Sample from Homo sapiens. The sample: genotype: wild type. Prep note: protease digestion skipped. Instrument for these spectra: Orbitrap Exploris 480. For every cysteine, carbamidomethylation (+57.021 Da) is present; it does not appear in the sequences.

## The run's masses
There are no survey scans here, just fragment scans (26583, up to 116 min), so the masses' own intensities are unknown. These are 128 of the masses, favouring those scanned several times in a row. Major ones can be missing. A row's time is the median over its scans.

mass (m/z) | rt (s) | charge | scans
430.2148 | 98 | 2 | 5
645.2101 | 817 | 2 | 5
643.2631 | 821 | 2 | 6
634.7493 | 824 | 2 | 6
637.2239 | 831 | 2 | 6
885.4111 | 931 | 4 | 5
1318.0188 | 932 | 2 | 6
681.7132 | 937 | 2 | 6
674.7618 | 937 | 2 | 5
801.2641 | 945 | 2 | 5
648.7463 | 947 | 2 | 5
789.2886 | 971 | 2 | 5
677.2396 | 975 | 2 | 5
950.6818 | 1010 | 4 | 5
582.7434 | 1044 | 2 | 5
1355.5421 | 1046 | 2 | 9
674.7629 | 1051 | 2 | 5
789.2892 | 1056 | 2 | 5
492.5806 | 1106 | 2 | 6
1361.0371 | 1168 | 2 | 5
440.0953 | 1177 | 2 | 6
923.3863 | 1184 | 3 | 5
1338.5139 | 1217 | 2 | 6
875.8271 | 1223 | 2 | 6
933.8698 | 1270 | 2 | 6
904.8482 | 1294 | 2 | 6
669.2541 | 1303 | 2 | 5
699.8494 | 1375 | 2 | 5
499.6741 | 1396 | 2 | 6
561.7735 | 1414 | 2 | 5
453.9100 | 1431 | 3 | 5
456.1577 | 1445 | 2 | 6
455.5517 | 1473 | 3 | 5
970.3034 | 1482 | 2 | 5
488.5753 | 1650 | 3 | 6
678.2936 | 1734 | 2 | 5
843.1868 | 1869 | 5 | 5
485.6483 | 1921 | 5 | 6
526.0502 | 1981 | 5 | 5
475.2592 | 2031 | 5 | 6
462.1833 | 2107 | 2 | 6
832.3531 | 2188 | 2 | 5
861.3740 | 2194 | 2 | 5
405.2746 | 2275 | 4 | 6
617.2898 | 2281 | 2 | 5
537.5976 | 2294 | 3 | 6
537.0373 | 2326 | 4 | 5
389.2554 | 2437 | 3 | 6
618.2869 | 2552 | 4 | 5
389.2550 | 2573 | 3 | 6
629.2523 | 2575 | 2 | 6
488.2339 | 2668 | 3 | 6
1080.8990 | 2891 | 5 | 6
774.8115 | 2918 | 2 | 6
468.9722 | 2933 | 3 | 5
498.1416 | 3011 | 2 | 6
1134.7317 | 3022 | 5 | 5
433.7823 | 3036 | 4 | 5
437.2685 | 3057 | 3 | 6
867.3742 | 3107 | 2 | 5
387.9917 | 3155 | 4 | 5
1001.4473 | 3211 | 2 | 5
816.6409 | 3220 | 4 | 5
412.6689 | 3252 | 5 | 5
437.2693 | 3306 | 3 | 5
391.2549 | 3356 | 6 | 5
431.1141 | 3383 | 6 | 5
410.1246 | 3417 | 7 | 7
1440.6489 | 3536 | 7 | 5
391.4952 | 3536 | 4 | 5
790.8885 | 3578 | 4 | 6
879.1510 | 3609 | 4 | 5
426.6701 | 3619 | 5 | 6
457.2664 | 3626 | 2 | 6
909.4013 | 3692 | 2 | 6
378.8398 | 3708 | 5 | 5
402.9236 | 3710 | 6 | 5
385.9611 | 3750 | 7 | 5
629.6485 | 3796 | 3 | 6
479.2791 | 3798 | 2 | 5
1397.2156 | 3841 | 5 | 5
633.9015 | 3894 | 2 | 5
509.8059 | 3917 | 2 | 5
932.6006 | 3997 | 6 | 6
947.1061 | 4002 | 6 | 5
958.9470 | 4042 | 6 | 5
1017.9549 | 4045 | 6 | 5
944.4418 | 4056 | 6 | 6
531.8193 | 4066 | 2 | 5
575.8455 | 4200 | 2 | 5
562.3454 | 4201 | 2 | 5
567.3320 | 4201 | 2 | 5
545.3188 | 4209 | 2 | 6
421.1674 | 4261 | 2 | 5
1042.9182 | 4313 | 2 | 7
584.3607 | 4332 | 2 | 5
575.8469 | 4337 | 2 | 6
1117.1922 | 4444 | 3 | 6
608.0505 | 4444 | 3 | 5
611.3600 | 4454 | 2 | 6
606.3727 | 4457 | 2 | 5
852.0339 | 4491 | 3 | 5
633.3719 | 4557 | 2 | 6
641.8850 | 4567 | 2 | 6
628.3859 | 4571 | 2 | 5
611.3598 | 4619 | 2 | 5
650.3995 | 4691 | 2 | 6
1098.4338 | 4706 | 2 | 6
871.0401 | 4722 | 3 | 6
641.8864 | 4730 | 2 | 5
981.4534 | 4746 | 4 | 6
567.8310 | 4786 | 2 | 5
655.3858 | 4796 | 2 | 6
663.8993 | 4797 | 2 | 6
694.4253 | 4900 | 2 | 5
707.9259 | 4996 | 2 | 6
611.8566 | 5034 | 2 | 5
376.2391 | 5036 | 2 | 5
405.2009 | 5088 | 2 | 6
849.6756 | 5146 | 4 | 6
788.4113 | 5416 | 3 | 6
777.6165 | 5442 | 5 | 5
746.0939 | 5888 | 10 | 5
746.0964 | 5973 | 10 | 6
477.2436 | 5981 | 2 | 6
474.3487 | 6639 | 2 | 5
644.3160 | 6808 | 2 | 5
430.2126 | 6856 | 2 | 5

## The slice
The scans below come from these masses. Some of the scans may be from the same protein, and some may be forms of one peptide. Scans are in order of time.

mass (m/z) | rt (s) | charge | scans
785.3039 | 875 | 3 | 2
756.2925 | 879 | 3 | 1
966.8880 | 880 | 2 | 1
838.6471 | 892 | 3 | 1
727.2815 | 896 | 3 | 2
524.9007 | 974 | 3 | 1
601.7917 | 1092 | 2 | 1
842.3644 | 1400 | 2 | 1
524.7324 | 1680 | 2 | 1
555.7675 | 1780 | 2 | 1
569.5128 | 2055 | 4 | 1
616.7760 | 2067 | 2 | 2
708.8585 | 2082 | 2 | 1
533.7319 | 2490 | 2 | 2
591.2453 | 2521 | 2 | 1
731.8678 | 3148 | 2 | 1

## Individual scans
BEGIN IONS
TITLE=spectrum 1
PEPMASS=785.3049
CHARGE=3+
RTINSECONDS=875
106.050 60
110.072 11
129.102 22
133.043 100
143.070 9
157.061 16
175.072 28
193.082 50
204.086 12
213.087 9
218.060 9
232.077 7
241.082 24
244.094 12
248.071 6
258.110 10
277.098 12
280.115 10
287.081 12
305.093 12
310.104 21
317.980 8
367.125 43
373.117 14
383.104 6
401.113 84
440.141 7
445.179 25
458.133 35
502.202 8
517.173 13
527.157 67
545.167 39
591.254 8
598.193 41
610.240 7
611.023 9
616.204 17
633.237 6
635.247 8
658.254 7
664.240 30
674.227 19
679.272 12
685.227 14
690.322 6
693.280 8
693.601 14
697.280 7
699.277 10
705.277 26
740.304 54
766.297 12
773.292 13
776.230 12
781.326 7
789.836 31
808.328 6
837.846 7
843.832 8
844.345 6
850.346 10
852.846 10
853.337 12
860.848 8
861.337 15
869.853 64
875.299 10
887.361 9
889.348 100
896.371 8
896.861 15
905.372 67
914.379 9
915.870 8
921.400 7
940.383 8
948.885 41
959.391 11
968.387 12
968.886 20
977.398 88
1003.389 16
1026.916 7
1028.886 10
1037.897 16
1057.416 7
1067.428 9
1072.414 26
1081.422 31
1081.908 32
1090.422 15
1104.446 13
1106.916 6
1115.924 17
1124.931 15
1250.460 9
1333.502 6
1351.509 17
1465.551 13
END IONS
Assignments:
y1	106.050
y2	193.082
y3	280.115
y4	440.141
y6	664.240
y8	889.348
y8 2+	445.179
y10	1090.422
y11	1250.460
y13 2+	740.304
y14 2+	789.836
y15 2+	869.853
y16 2+	905.372
y17 2+	948.885
y18 2+	977.398
y19 2+	1057.416
y19 3+	705.277
b2	241.082
b3	401.113
b4	458.133
b5	545.167
b6	616.204
b7	776.230
b8	875.299
b9	1003.389
b9 2+	502.202
b10	1104.446
b12	1351.509
b13	1465.551
b18 2+	1037.897
b19 2+	1081.422
b20 2+	1124.931
y2-H2O	175.072
y10-H2O	1072.414
y14-NH3 2+	781.326
y15-H2O 2+	860.848
y15-NH3 2+	861.337
y16-H2O 2+	896.371
y16-NH3 2+	896.861
y18-H2O 2+	968.387
y18-NH3 2+	968.886
b3-H2O	383.104
b5-H2O	527.157
b6-H2O	598.193
b12-H2O	1333.502
b14-NH3 2+	773.292
b18-H2O 2+	1028.886
b20-H2O 2+	1115.924
a2	213.087
a3	373.117
a5	517.173
internal CG	218.060
internal AC	232.077
internal CS	248.071
internal CGS-H2O	287.081
internal CGS	305.093
internal PQHSC	610.240
imm H	110.072
imm C(cam)	133.043
Assignment: [Gln->pyro-Glu]-QECGSACVKTCSNPQHSCSSS (prob. 99%)

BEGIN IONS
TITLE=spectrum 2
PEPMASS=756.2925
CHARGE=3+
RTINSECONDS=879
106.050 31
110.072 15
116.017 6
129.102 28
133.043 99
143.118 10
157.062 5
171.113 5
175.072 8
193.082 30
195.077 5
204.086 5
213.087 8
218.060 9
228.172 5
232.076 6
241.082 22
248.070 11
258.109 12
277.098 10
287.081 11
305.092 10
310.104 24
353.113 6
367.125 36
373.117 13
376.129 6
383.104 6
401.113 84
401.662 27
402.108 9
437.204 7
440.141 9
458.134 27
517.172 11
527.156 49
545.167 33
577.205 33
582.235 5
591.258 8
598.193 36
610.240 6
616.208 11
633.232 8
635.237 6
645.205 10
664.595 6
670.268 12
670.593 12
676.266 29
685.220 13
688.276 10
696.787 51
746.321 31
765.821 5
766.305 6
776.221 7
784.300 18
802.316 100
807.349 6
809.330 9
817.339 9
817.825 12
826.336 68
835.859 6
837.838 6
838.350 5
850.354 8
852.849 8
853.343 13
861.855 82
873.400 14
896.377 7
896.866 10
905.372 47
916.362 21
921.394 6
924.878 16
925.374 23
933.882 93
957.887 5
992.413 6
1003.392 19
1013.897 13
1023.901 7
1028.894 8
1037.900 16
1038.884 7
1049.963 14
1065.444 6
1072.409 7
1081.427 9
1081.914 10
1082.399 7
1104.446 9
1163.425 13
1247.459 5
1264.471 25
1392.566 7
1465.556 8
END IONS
Against scan 1, this peptide measures about 87.04 Da lighter. Recurring here: that scan's b5, b6, b9, b10, b13, b18 2+, y1 and y2. Shifted by that mass, divided by the ion's charge: that scan's b12 to 1264.471 (b11 here), y4 to 353.113 (y3 here), y6 to 577.205 (y5 here), y8 to 802.316 (y7 here), y8 2+ to 401.662 (y7 2+ here).
Assignments:
y1	106.050
y2	193.082
y3	353.113
y4	440.141
y5	577.205
y7	802.316
y7 2+	401.662
y8	916.362
y10	1163.425
y12	1392.566
y12 2+	696.787
y13 2+	746.321
y14 2+	826.336
y15 2+	861.855
y16 2+	905.372
y17 2+	933.882
y18 2+	1013.897
y18 3+	676.266
b2	241.082
b3	401.113
b4	458.134
b5	545.167
b6	616.208
b9	1003.392
b10	1104.446
b11	1264.471
b13	1465.556
b17 2+	957.887
b18 2+	1037.900
y2-H2O	175.072
y7-H2O	784.300
y12-NH3 2+	688.276
y14-NH3 2+	817.825
y15-H2O 2+	852.849
y15-NH3 2+	853.343
y16-NH3 2+	896.866
y17-H2O 2+	924.878
y17-NH3 2+	925.374
b3-H2O	383.104
b5-H2O	527.156
b6-H2O	598.193
b11-NH3	1247.459
b18-H2O 2+	1028.894
b19-H2O 2+	1072.409
a2	213.087
a3	373.117
a5	517.172
internal CG	218.060
internal VK	228.172
internal AC	232.076
internal CS	248.070
internal CGS-H2O	287.081
internal CGS	305.092
internal CGSA	376.129
internal PQHSC	610.240
imm H	110.072
imm C(cam)	133.043
Assignment: [Gln->pyro-Glu]-QECGSACVKTCSNPQHSCSS (prob. 99%)

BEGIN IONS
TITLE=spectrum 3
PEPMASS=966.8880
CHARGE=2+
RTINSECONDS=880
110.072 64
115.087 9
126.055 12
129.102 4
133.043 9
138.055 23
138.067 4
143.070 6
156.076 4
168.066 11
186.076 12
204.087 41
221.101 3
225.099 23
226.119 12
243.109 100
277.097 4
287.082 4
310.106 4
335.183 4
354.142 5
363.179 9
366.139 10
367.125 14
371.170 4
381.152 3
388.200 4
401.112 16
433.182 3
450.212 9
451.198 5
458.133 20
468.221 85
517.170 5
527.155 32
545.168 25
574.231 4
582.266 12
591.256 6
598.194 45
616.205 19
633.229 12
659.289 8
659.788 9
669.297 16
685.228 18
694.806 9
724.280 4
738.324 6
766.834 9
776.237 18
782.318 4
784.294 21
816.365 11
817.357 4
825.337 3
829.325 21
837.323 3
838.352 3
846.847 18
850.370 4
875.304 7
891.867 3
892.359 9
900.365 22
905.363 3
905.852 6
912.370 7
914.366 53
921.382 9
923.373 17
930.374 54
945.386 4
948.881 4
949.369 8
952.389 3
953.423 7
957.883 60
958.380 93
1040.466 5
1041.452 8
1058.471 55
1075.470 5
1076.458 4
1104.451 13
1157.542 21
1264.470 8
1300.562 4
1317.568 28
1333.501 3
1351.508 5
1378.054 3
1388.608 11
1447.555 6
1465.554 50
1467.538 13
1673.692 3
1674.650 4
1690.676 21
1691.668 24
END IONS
Against scan 2, the neutral mass is about 334.09 Da lighter. The peaks in common include scan 2's b3, b4, b5, b6, b10, b11 and b13. Shifted by that mass: that scan's y5 to 243.109 (y2 here), y7 to 468.221 (y4 here), y8 to 582.266 (y5 here), y10 to 829.325 (y7 here), y12 to 1058.471 (y9 here).
Assignments:
y2	243.109
y3	371.170
y4	468.221
y5	582.266
y6	669.297
y7	829.325
y8	930.374
y9	1058.471
y10	1157.542
y11	1317.568
y11 2+	659.289
y12	1388.608
y12 2+	694.806
y13 2+	738.324
y14 2+	766.834
y15 2+	846.847
b3	401.112
b4	458.133
b5	545.168
b6	616.205
b7	776.237
b8	875.304
b10	1104.451
b11	1264.470
b12	1351.508
b13	1465.554
b15	1690.676
b16 2+	914.366
y2-H2O	225.099
y3-NH3	354.142
y4-H2O	450.212
y4-NH3	451.198
y8-H2O	912.370
y9-H2O	1040.466
y9-NH3	1041.452
b5-H2O	527.155
b6-H2O	598.194
b12-H2O	1333.501
b13-H2O	1447.555
b13-H2O 2+	724.280
b15-NH3 2+	837.323
b16-H2O 2+	905.363
b16-NH3 2+	905.852
a5	517.170
a10	1076.458
prec-H2O 2+	957.883
prec-NH3 2+	958.380
internal PQ	226.119
internal PQH	363.179
internal CVK	388.200
imm H	110.072
imm C(cam)	133.043
y11 2+ iso1	659.788
b15 iso1	1691.668
Assignment: [Gln->pyro-Glu]-QECGSACVKTCSNPQHS (prob. 99%)

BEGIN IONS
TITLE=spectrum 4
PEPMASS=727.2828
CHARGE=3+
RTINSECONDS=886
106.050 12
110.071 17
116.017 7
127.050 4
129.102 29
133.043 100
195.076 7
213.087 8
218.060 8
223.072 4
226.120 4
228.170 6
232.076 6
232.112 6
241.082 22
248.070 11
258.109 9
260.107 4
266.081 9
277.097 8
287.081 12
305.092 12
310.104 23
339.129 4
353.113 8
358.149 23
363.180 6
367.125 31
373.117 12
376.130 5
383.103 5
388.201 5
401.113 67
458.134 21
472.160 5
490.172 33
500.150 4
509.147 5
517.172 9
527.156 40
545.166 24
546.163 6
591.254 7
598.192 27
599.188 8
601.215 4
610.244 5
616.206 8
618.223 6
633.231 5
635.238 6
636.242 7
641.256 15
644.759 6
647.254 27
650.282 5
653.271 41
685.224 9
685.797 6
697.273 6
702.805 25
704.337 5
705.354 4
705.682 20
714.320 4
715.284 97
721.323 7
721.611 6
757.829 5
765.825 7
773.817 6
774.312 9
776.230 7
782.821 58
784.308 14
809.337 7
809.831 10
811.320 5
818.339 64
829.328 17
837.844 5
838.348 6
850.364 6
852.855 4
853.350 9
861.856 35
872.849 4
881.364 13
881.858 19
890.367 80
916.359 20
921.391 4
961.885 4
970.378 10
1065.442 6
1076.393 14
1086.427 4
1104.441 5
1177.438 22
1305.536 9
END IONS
Against scan 2, the neutral mass is about 87.03 Da lighter. The peaks in common include that scan's b2, b3, b4, b5, b6, b10 and y1. Moved by the same mass, divided by the ion's charge: scan 2's y3 to 266.081 (y2 here), y4 to 353.113 (y3 here), y5 to 490.172 (y4 here), y7 to 715.284 (y6 here), y7 2+ to 358.149 (y6 2+ here).
Assignments:
y1	106.050
y2	266.081
y3	353.113
y4	490.172
y6	715.284
y6 2+	358.149
y7	829.328
y8	916.359
y9	1076.393
y10	1177.438
y11	1305.536
y11 2+	653.271
y12 2+	702.805
y13 2+	782.821
y14 2+	818.339
y15 2+	861.856
y16 2+	890.367
y17 2+	970.378
y17 3+	647.254
b2	241.082
b3	401.113
b4	458.134
b5	545.166
b6	616.206
b7	776.230
b10	1104.441
y2-H2O	248.070
y4-H2O	472.160
y6-H2O	697.273
y7-H2O	811.320
y11-NH3 2+	644.759
y13-H2O 2+	773.817
y13-NH3 2+	774.312
y14-H2O 2+	809.337
y14-NH3 2+	809.831
y15-H2O 2+	852.855
y16-H2O 2+	881.364
y16-NH3 2+	881.858
b2-H2O	223.072
b3-H2O	383.103
b5-H2O	527.156
b6-H2O	598.192
b10-H2O	1086.427
a2	213.087
a3	373.117
a5	517.172
prec-NH3 3+	721.611
internal CG	218.060
internal PQ	226.120
internal VK	228.170
internal AC	232.076
internal CV-CO	232.112
internal CV	260.107
internal CGS-H2O	287.081
internal CGS	305.092
internal PQH	363.180
internal CGSA	376.130
internal CVK	388.201
internal PQHSC	610.244
imm H	110.071
imm C(cam)	133.043
Assignment: [Gln->pyro-Glu]-QECGSACVKTCSNPQHSCS (prob. 99%)

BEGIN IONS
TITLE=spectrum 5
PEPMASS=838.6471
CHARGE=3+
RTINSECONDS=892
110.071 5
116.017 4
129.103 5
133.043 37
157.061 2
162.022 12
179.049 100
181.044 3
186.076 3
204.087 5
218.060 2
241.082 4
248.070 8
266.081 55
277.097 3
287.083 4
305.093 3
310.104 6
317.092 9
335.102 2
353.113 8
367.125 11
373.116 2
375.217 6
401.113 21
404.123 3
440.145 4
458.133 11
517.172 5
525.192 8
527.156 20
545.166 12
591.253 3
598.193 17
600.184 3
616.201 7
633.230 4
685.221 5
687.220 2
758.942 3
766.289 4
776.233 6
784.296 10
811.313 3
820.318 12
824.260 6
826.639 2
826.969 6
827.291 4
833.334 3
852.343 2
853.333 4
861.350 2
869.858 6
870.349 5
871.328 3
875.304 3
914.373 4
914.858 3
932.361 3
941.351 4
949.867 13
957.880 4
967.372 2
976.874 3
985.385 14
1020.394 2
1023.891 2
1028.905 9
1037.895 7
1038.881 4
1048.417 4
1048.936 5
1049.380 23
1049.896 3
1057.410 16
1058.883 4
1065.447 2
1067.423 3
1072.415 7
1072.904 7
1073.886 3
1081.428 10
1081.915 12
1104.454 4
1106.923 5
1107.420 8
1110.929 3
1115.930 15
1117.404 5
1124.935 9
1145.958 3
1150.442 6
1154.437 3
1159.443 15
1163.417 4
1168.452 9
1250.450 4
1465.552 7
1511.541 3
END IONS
Against scan 1, this peptide measures about 160.03 Da heavier. Shared peaks include scan 1's b5, b6, b7, b8, b10, b13, b18 2+ and b20 2+. Shifted by that mass: that scan's y1 to 266.081 (y2 here), y2 to 353.113 (y3 here), y3 to 440.145 (y4 here), y6 to 824.260 (y7 here), y8 to 1049.380 (y9 here).
Assignments:
y1	179.049
y2	266.081
y3	353.113
y4	440.145
y5	600.184
y7	824.260
y9	1049.380
y9 2+	525.192
y10	1163.417
y11	1250.450
y13	1511.541
y14 2+	820.318
y15 2+	869.858
y16 2+	949.867
y17 2+	985.385
y18 2+	1028.905
y19 2+	1057.410
b2	241.082
b3	401.113
b4	458.133
b5	545.166
b6	616.201
b7	776.233
b8	875.304
b10	1104.454
b13	1465.552
b16 2+	914.373
b17 2+	957.880
b18 2+	1037.895
b20 2+	1124.935
b21 2+	1168.452
y2-H2O	248.070
y3-H2O	335.102
y14-H2O 2+	811.313
y15-NH3 2+	861.350
y16-NH3 2+	941.351
y17-NH3 2+	976.874
y18-NH3 2+	1020.394
y19-H2O 2+	1048.417
b5-H2O	527.156
b6-H2O	598.193
b19-H2O 2+	1072.415
b19-NH3 2+	1072.904
b20-H2O 2+	1115.930
b21-H2O 2+	1159.443
a3	373.116
a5	517.172
internal CG	218.060
internal CGS-H2O	287.083
internal CGS	305.093
imm H	110.071
imm C(cam)	133.043
Assignment: [Gln->pyro-Glu]-QECGSACVKTCSNPQHSCSSSC (prob. 99%)

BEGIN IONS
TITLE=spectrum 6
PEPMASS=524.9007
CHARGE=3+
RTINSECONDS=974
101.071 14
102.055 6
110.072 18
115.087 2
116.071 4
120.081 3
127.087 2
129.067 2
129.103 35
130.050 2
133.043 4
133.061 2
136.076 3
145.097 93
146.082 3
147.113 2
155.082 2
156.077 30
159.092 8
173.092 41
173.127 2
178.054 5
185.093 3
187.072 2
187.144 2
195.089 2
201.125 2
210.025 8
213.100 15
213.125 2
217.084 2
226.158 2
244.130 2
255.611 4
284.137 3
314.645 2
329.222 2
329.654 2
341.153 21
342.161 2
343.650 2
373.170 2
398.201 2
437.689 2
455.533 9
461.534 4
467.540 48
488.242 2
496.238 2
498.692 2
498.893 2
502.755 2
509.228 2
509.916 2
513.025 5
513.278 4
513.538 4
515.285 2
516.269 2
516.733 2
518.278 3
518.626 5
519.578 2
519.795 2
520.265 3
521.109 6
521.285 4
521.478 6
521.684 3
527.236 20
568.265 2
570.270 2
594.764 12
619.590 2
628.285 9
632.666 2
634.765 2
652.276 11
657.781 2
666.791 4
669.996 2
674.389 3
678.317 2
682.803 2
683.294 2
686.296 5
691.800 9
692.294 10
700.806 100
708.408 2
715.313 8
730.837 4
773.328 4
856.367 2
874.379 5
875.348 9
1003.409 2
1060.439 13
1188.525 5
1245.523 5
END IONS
Assignments:
y1	156.077
y2	213.100
y3	284.137
y4	341.153
y5	527.236
y6	628.285
y6 2+	314.645
y7	715.313
y8	875.348
y9	1003.409
y10	1060.439
y11	1188.525
y11 2+	594.764
y12 2+	652.276
y13 2+	700.806
y13 3+	467.540
b2	173.092
y2-H2O	195.089
y13-H2O 2+	691.800
y13-NH3 2+	692.294
b2-H2O	155.082
b5-NH3	496.238
a2	145.097
internal GA	129.067
internal DK	244.130
internal PDKGQC	686.296
imm Q	101.071
imm H	110.072
imm C(cam)	133.043
imm W	159.092
Assignment: TAPDKGQCSTWGAGH (prob. 99%)

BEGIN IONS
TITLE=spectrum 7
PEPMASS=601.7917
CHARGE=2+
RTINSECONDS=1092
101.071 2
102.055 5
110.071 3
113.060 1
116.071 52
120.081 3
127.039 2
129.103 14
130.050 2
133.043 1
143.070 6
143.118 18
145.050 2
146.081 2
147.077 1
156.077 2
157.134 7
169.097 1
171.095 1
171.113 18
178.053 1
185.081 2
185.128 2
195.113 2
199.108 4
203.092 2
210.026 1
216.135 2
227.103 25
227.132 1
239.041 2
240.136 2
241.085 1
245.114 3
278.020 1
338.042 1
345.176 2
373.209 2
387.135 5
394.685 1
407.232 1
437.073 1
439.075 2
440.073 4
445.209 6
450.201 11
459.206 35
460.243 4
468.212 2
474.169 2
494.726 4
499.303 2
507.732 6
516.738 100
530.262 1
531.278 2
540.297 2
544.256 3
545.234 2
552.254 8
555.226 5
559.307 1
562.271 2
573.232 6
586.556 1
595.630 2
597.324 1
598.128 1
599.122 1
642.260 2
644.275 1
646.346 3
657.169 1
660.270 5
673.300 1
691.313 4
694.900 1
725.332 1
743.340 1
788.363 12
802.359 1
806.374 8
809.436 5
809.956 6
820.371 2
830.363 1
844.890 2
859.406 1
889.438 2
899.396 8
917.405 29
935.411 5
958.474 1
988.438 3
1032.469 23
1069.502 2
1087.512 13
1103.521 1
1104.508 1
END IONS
Assignments:
y1	116.071
y2	245.114
y3	373.209
y4	460.243
y5	559.307
y6	646.346
y7	806.374
y8	935.411
y8 2+	468.212
y9	1032.469
y9 2+	516.738
y10	1103.521
y10 2+	552.254
b2	171.113
b6	644.275
b7	743.340
b8	830.363
b9	958.474
b10	1087.512
b10 2+	544.256
y2-H2O	227.103
y7-H2O	788.363
y7-H2O 2+	394.685
y8-H2O	917.405
y8-H2O 2+	459.206
y9-H2O 2+	507.732
b7-H2O	725.332
b10-H2O	1069.502
a2	143.118
internal AP	169.097
internal SK	216.135
internal SKE	345.176
internal PEC	387.135
internal PECS	474.169
internal PECSV	573.232
internal PECSVS	660.270
imm E	102.055
imm C(cam)	133.043
Assignment: VAPECSVSKEP (prob. 99%)

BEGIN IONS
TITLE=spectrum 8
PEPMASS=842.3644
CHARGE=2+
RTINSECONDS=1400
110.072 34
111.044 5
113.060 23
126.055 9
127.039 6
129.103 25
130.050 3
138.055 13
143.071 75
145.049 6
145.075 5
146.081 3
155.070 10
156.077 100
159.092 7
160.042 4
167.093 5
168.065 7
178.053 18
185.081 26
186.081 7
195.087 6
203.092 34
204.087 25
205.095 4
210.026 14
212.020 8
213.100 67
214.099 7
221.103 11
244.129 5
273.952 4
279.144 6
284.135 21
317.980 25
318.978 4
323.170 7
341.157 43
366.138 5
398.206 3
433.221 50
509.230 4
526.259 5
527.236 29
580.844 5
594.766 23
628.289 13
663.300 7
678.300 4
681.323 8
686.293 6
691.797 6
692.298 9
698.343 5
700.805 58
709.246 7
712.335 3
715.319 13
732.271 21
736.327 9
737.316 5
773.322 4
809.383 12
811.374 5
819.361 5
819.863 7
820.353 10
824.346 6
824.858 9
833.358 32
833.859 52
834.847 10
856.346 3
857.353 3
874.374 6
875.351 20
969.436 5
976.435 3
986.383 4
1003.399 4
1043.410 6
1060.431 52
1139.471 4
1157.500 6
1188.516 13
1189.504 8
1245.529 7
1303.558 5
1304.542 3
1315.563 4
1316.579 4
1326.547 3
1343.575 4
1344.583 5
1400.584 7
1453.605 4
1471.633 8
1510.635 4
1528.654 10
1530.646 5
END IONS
Relative to scan 6, the neutral mass is about 111.03 Da heavier. Shared peaks include that scan's y5, y6, y7, y8, y9, y10, y11 and y11 2+.
Assignments:
y1	156.077
y2	213.100
y3	284.135
y4	341.157
y5	527.236
y6	628.289
y7	715.319
y8	875.351
y9	1003.399
y10	1060.431
y11	1188.516
y11 2+	594.766
y12	1303.558
b7	681.323
b8	809.383
b11	1157.500
b12	1343.575
b13	1400.584
b13 2+	700.805
b14	1471.633
b14 2+	736.327
b15	1528.654
y2-H2O	195.087
y9-NH3	986.383
y10-NH3	1043.410
b7-H2O	663.300
b11-H2O	1139.471
b12-NH3	1326.547
b13-H2O 2+	691.797
b13-NH3 2+	692.298
b14-H2O	1453.605
b15-H2O	1510.635
prec-H2O 2+	833.358
prec-NH3 2+	833.859
internal DK	244.129
internal PDKG	398.206
internal PDKGQC	686.293
imm H	110.072
imm W	159.092
b12 iso1	1344.583
Assignment: [Gln->pyro-Glu]-QTAPDKGQCSTWGAGH (prob. 99%)

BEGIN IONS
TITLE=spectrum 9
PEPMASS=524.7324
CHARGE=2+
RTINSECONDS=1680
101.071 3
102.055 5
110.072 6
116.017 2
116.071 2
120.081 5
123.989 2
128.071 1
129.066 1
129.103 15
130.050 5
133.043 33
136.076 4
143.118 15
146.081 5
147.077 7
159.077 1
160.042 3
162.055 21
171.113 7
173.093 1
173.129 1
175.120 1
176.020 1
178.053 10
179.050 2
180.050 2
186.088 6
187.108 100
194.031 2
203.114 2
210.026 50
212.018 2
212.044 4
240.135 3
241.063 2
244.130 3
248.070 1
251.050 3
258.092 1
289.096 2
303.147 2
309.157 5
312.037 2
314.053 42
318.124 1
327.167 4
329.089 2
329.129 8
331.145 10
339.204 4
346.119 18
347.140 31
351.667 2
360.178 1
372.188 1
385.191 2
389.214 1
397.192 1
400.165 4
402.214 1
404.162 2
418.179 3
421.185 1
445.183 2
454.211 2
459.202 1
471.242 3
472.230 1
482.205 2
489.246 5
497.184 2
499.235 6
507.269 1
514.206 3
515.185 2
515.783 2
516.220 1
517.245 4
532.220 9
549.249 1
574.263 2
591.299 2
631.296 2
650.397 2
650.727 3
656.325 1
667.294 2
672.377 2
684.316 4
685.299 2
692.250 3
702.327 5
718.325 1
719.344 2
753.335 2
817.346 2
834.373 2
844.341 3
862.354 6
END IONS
Assignments:
y2	187.108
y3	347.140
y5	532.220
y6	631.296
y7	718.325
b2	171.113
b3	331.145
b4	418.179
b5	517.245
b6	574.263
b7	702.327
b8	862.354
y3-H2O	329.129
b4-H2O	400.165
b5-H2O	499.235
b7-H2O	684.316
b7-NH3	685.299
b8-H2O	844.341
a2	143.118
a3	303.147
prec-NH3 2+	516.220
internal SVG	244.130
internal GQC	346.119
internal SVGQ	372.188
internal CSVG	404.162
imm Q	101.071
imm C(cam)	133.043
Assignment: GLCSVGQCPA (prob. 99%)

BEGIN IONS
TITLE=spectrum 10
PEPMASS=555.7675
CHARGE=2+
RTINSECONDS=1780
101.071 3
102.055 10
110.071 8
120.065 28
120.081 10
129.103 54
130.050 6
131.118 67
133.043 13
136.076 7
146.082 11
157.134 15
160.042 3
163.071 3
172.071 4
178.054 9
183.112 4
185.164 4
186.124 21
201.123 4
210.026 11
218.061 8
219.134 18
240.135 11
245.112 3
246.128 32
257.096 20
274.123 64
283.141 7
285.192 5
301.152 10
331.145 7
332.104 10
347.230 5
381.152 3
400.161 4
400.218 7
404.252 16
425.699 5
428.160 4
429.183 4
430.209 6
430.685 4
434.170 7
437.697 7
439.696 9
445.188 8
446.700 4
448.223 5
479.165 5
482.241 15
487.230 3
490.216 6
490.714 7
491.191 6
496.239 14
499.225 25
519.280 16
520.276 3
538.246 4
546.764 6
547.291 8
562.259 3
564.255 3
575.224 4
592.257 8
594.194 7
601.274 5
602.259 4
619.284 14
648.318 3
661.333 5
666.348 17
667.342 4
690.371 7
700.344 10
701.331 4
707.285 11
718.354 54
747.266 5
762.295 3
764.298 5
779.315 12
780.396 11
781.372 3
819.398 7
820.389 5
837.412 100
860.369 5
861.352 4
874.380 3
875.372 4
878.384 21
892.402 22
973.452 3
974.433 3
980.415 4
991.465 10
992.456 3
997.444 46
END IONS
Assignments:
y1	120.065
y2	219.134
y3	347.230
y4	404.252
y5	519.280
y6	666.348
y7	780.396
y8	837.412
y9	997.444
y9 2+	499.225
b2	274.123
b3	331.145
b4	445.188
b5	592.257
b6	707.285
b8	892.402
b8 2+	446.700
b9	991.465
b9 2+	496.239
y1-H2O	102.055
y2-H2O	201.123
y8-H2O	819.398
y8-NH3	820.389
y9-NH3	980.415
y9-H2O 2+	490.216
y9-NH3 2+	490.714
b4-NH3	428.160
b8-NH3	875.372
b8-H2O 2+	437.697
b9-H2O	973.452
b9-H2O 2+	487.230
a2	246.128
prec-H2O 2+	546.764
internal GN	172.071
internal GK	186.124
internal CG	218.061
internal GKV	285.192
internal DGK	301.152
internal CGN	332.104
internal DGKV	400.218
internal GNFD	434.170
internal FDGK	448.223
imm F	120.081
imm C(cam)	133.043
Assignment: LCGNFDGKVT (prob. 99%)

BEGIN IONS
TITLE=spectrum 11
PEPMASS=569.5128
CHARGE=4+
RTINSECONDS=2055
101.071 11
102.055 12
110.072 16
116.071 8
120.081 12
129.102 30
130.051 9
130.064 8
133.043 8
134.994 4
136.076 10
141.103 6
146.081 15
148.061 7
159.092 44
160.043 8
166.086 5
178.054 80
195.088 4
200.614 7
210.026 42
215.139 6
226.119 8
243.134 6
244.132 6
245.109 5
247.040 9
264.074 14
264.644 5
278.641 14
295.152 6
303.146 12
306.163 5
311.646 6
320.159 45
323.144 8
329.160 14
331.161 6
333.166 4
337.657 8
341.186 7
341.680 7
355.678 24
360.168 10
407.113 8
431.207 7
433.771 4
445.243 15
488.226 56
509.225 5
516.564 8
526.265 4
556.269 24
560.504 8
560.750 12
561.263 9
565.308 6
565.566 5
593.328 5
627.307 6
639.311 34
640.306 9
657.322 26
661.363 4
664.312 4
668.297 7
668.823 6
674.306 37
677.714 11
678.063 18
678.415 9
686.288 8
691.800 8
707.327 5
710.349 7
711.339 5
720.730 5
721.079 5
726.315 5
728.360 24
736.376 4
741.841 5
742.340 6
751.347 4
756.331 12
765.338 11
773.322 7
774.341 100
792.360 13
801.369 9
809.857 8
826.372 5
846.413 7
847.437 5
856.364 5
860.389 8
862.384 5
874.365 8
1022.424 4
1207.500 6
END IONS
Assignments:
y1	166.086
y2	303.146
y3	360.168
y4	431.207
y5	488.226
y6	674.306
y6 2+	337.657
y8	862.384
y9	1022.424
y11	1207.500
y12 2+	668.297
y14 2+	774.341
y14 3+	516.564
y15 2+	809.857
y16 2+	860.389
b2	244.132
b3	331.161
b5	556.269
b5 2+	278.641
b6	657.322
b6 2+	329.160
b7	728.360
b12 2+	627.307
b13 2+	707.327
b15 2+	801.369
y14-H2O 2+	765.338
b2-H2O	226.119
b6-H2O	639.311
b6-NH3	640.306
b6-H2O 2+	320.159
b7-H2O	710.349
b7-NH3	711.339
b7-H2O 2+	355.678
b10-NH3 2+	526.265
b14-H2O 2+	741.841
b14-NH3 2+	742.340
b15-H2O 2+	792.360
internal GH	195.088
internal GAGH	323.144
internal PDK	341.186
imm Q	101.071
imm H	110.072
imm F	120.081
imm C(cam)	133.043
imm W	159.092
Assignment: KDSPQTAPDKGQCSTWGAGHF (prob. 99%)

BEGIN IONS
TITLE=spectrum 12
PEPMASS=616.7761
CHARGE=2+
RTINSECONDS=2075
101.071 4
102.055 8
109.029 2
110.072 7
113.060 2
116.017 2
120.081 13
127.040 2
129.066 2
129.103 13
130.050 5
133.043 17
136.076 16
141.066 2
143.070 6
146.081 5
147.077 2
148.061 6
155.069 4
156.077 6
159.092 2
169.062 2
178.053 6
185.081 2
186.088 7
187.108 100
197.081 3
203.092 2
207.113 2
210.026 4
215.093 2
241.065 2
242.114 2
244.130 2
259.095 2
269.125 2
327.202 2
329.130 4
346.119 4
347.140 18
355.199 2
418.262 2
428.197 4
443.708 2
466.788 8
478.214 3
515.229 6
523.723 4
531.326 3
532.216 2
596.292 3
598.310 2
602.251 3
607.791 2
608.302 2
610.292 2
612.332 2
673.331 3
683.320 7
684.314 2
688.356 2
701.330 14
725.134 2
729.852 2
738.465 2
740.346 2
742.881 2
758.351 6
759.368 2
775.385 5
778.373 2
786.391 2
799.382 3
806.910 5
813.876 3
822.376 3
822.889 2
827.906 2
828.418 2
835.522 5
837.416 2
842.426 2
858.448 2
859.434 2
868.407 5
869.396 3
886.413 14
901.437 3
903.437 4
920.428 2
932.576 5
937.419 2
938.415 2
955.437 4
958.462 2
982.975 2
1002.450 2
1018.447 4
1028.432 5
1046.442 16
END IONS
Relative to scan 9, this peptide measures about 184.09 Da heavier. Shared peaks include scan 9's y2, y3 and y5. Shifted by that mass: that scan's b2 to 355.199 (b4 here), b3 to 515.229 (b5 here), b5 to 701.330 (b7 here), b6 to 758.351 (b8 here), b7 to 886.413 (b9 here).
Assignments:
y2	187.108
y3	347.140
y5	532.216
b3	242.114
b4	355.199
b5	515.229
b7	701.330
b8	758.351
b9	886.413
b10	1046.442
y3-H2O	329.130
b7-H2O	683.320
b8-H2O	740.346
b9-H2O	868.407
b10-H2O	1028.432
a4	327.202
a7	673.331
a10	1018.447
internal GQ	186.088
internal SVG	244.130
internal GQC	346.119
internal PGLC	428.197
imm Q	101.071
imm C(cam)	133.043
Assignment: SPGLCSVGQCPA (prob. 99%)

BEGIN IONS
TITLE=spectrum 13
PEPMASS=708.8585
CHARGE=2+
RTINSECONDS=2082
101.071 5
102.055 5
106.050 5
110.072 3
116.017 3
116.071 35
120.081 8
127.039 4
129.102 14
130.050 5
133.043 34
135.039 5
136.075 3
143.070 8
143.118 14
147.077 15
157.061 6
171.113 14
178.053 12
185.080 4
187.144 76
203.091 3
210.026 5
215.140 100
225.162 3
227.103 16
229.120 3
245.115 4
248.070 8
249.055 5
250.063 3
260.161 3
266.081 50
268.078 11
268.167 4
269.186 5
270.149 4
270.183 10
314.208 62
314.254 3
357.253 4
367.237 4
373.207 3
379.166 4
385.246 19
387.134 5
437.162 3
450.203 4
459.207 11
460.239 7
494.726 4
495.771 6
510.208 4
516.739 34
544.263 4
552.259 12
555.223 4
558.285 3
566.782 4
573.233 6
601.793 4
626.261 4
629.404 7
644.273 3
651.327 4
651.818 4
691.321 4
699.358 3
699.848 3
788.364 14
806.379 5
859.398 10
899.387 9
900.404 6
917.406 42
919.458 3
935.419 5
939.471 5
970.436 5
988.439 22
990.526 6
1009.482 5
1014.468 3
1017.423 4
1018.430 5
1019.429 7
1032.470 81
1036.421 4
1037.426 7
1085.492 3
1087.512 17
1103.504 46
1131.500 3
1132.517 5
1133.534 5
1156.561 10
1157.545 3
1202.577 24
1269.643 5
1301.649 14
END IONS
Compared with scan 7, this peptide measures about 214.13 Da heavier. The peaks in common include that scan's y3, y4, y7, y8, y9, y9 2+, y10 and y10 2+. Shifted by that mass, divided by the ion's charge: scan 7's b2 to 385.246 (b4 here), b10 to 1301.649 (b12 here), b10 2+ to 651.327 (b12 2+ here).
Assignments:
y1	116.071
y2	245.115
y3	373.207
y4	460.239
y7	806.379
y8	935.419
y9	1032.470
y9 2+	516.739
y10	1103.504
y10 2+	552.259
y11	1202.577
y11 2+	601.793
b2	215.140
b3	314.208
b4	385.246
b12	1301.649
b12 2+	651.327
y2-H2O	227.103
y7-H2O	788.364
y8-H2O	917.406
y8-H2O 2+	459.207
y9-H2O	1014.468
y10-H2O	1085.492
b4-H2O	367.237
b9-H2O	939.471
a2	187.144
a4	357.253
prec-H2O 2+	699.848
internal VA-CO	143.118
internal VA	171.113
internal CS	248.070
internal VAP	268.167
internal PEC	387.134
internal PECSV	573.233
imm E	102.055
imm C(cam)	133.043
Assignment: TLVAPECSVSKEP (prob. 99%)

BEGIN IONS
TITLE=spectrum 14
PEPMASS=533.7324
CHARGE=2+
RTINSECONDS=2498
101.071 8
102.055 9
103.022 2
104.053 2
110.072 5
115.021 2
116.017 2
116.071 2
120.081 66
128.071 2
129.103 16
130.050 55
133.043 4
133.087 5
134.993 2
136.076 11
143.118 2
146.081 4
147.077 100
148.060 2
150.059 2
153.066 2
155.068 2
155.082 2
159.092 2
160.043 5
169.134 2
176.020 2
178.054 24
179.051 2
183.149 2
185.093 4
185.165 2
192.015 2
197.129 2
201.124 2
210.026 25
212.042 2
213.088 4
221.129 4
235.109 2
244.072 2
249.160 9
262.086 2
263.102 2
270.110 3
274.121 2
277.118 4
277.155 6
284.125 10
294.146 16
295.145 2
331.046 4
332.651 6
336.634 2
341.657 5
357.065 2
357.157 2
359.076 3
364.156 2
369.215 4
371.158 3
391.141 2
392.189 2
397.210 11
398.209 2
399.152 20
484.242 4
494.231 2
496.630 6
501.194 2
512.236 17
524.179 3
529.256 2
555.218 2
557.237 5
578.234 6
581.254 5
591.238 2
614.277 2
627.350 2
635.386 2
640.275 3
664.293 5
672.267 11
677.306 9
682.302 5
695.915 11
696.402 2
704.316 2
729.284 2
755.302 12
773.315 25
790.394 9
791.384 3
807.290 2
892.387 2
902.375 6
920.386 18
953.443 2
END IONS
Assignments:
y1	147.077
y2	294.146
b2	213.088
b3	270.110
b4	399.152
b5	512.236
b6	672.267
b7	773.315
b8	920.386
y1-NH3	130.050
y2-NH3	277.118
b5-H2O	494.231
b7-H2O	755.302
b8-H2O	902.375
a2	185.093
a4	371.158
a5	484.242
a8	892.387
internal PG	155.082
internal CT	262.086
internal IC	274.121
internal PGE	284.125
internal PGEI	397.210
internal PGEIC	557.237
imm Q	101.071
imm E	102.055
imm F	120.081
imm C(cam)	133.043
Assignment: DPGEICTFQ (prob. 99%)

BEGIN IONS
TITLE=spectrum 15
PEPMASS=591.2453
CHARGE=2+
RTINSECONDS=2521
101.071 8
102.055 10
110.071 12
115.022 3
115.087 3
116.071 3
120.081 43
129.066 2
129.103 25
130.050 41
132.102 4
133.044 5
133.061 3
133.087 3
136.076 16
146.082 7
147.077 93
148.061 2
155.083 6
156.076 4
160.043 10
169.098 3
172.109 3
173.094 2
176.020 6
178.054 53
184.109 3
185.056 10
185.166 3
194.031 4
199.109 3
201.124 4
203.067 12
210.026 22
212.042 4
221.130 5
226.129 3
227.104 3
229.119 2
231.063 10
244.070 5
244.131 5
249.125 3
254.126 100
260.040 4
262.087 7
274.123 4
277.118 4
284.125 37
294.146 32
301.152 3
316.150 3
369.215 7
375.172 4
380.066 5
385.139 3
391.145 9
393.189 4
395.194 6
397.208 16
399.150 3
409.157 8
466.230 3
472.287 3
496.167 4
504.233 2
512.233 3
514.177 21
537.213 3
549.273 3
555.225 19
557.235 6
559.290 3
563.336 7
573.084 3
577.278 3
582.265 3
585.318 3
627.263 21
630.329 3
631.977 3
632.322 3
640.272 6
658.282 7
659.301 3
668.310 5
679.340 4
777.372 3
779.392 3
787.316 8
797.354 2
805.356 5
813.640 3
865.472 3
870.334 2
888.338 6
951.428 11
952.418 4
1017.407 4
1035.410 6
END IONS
Relative to scan 14, the neutral mass is about 115.03 Da heavier. The peaks in common include that scan's y1 and y2. Moved by the same mass: that scan's b3 to 385.139 (b4 here), b4 to 514.177 (b5 here), b5 to 627.263 (b6 here), b7 to 888.338 (b8 here), b8 to 1035.410 (b9 here).
Assignments:
y1	147.077
y2	294.146
y3	395.194
y4	555.225
y5	668.310
y6	797.354
y8	951.428
b2	231.063
b4	385.139
b5	514.177
b6	627.263
b8	888.338
b9	1035.410
y1-H2O	129.066
y1-NH3	130.050
y2-NH3	277.118
y4-H2O	537.213
b5-H2O	496.167
b8-H2O	870.334
b9-H2O	1017.407
a2	203.067
internal PGE	284.125
internal ICT	375.172
internal CTF-H2O	391.145
internal PGEI	397.208
internal DPGE	399.150
internal CTF	409.157
imm Q	101.071
imm E	102.055
imm F	120.081
imm C(cam)	133.044
Assignment: DDPGEICTFQ (prob. 99%)

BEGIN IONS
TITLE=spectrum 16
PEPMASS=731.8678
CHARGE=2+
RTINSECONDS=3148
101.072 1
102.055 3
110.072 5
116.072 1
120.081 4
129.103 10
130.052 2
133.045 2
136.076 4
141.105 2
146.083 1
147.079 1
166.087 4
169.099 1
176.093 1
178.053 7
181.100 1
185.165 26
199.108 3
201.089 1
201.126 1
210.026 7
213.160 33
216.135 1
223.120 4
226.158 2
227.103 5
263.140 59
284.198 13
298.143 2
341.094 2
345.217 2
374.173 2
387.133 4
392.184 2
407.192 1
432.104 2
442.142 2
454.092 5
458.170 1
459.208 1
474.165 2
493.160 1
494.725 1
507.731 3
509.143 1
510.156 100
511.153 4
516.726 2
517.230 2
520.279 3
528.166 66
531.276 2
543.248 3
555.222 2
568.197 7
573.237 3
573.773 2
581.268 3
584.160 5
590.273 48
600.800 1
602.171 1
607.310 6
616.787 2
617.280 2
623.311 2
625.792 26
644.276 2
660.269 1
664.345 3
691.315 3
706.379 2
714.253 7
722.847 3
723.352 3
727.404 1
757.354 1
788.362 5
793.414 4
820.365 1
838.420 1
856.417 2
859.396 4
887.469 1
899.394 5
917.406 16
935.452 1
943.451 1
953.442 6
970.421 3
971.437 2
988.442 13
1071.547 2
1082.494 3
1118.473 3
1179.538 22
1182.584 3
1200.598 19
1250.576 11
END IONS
Assignments:
y1	166.087
y2	263.140
y3	392.184
y4	520.279
y5	607.310
y6	706.379
y7	793.414
y8	953.442
y9	1082.494
y10	1179.538
y10 2+	590.273
y11	1250.576
y11 2+	625.792
b2	213.160
b3	284.198
b7	757.354
b9	943.451
b10	1071.547
b11	1200.598
b11 2+	600.800
y3-H2O	374.173
y10-H2O 2+	581.268
y11-H2O 2+	616.787
y11-NH3 2+	617.280
b8-H2O	838.420
b11-H2O	1182.584
a2	185.165
prec-NH3 2+	723.352
internal AP	169.099
internal PE-CO	199.108
internal SK	216.135
internal PE	227.103
internal PEC	387.133
internal APEC	458.170
internal PECS	474.165
internal PECSV	573.237
internal PECSVS	660.269
imm E	102.055
imm F	120.081
imm C(cam)	133.045
Assignment: LVAPECSVSKEPF (prob. 99%)

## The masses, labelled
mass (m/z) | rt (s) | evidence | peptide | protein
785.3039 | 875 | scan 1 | [Gln->pyro-Glu]-QECGSACVKTCSNPQHSCSSS | MUC6
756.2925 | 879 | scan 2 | [Gln->pyro-Glu]-QECGSACVKTCSNPQHSCSS | MUC6
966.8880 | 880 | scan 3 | [Gln->pyro-Glu]-QECGSACVKTCSNPQHS | MUC6
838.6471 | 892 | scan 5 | [Gln->pyro-Glu]-QECGSACVKTCSNPQHSCSSSC | MUC6
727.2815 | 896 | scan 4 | [Gln->pyro-Glu]-QECGSACVKTCSNPQHSCS | MUC6
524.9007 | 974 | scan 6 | TAPDKGQCSTWGAGH | MUC6
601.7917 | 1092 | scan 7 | VAPECSVSKEP | MUC6
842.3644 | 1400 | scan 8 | [Gln->pyro-Glu]-QTAPDKGQCSTWGAGH | MUC6
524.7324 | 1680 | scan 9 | GLCSVGQCPA | MUC6
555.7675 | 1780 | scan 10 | LCGNFDGKVT | MUC6
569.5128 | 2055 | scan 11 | KDSPQTAPDKGQCSTWGAGHF | MUC6
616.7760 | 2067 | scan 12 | SPGLCSVGQCPA | MUC6
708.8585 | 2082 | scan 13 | TLVAPECSVSKEP | MUC6
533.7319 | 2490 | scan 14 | DPGEICTFQ | MUC6
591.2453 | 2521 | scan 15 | DDPGEICTFQ | MUC6
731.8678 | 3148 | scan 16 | LVAPECSVSKEPF | MUC6

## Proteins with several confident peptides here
- Scans 1, 2, 3, 4, 5, 6, 7, 8, 9, 10, 11, 12, 13, 14, 15 and 16: 16 peptides of Mucin-6 (MUC6, Q6W4X9). These scans cover residues 33-53, 175-184, 207-216, 237-250, 293-304 and 309-330 of its 2439 residues.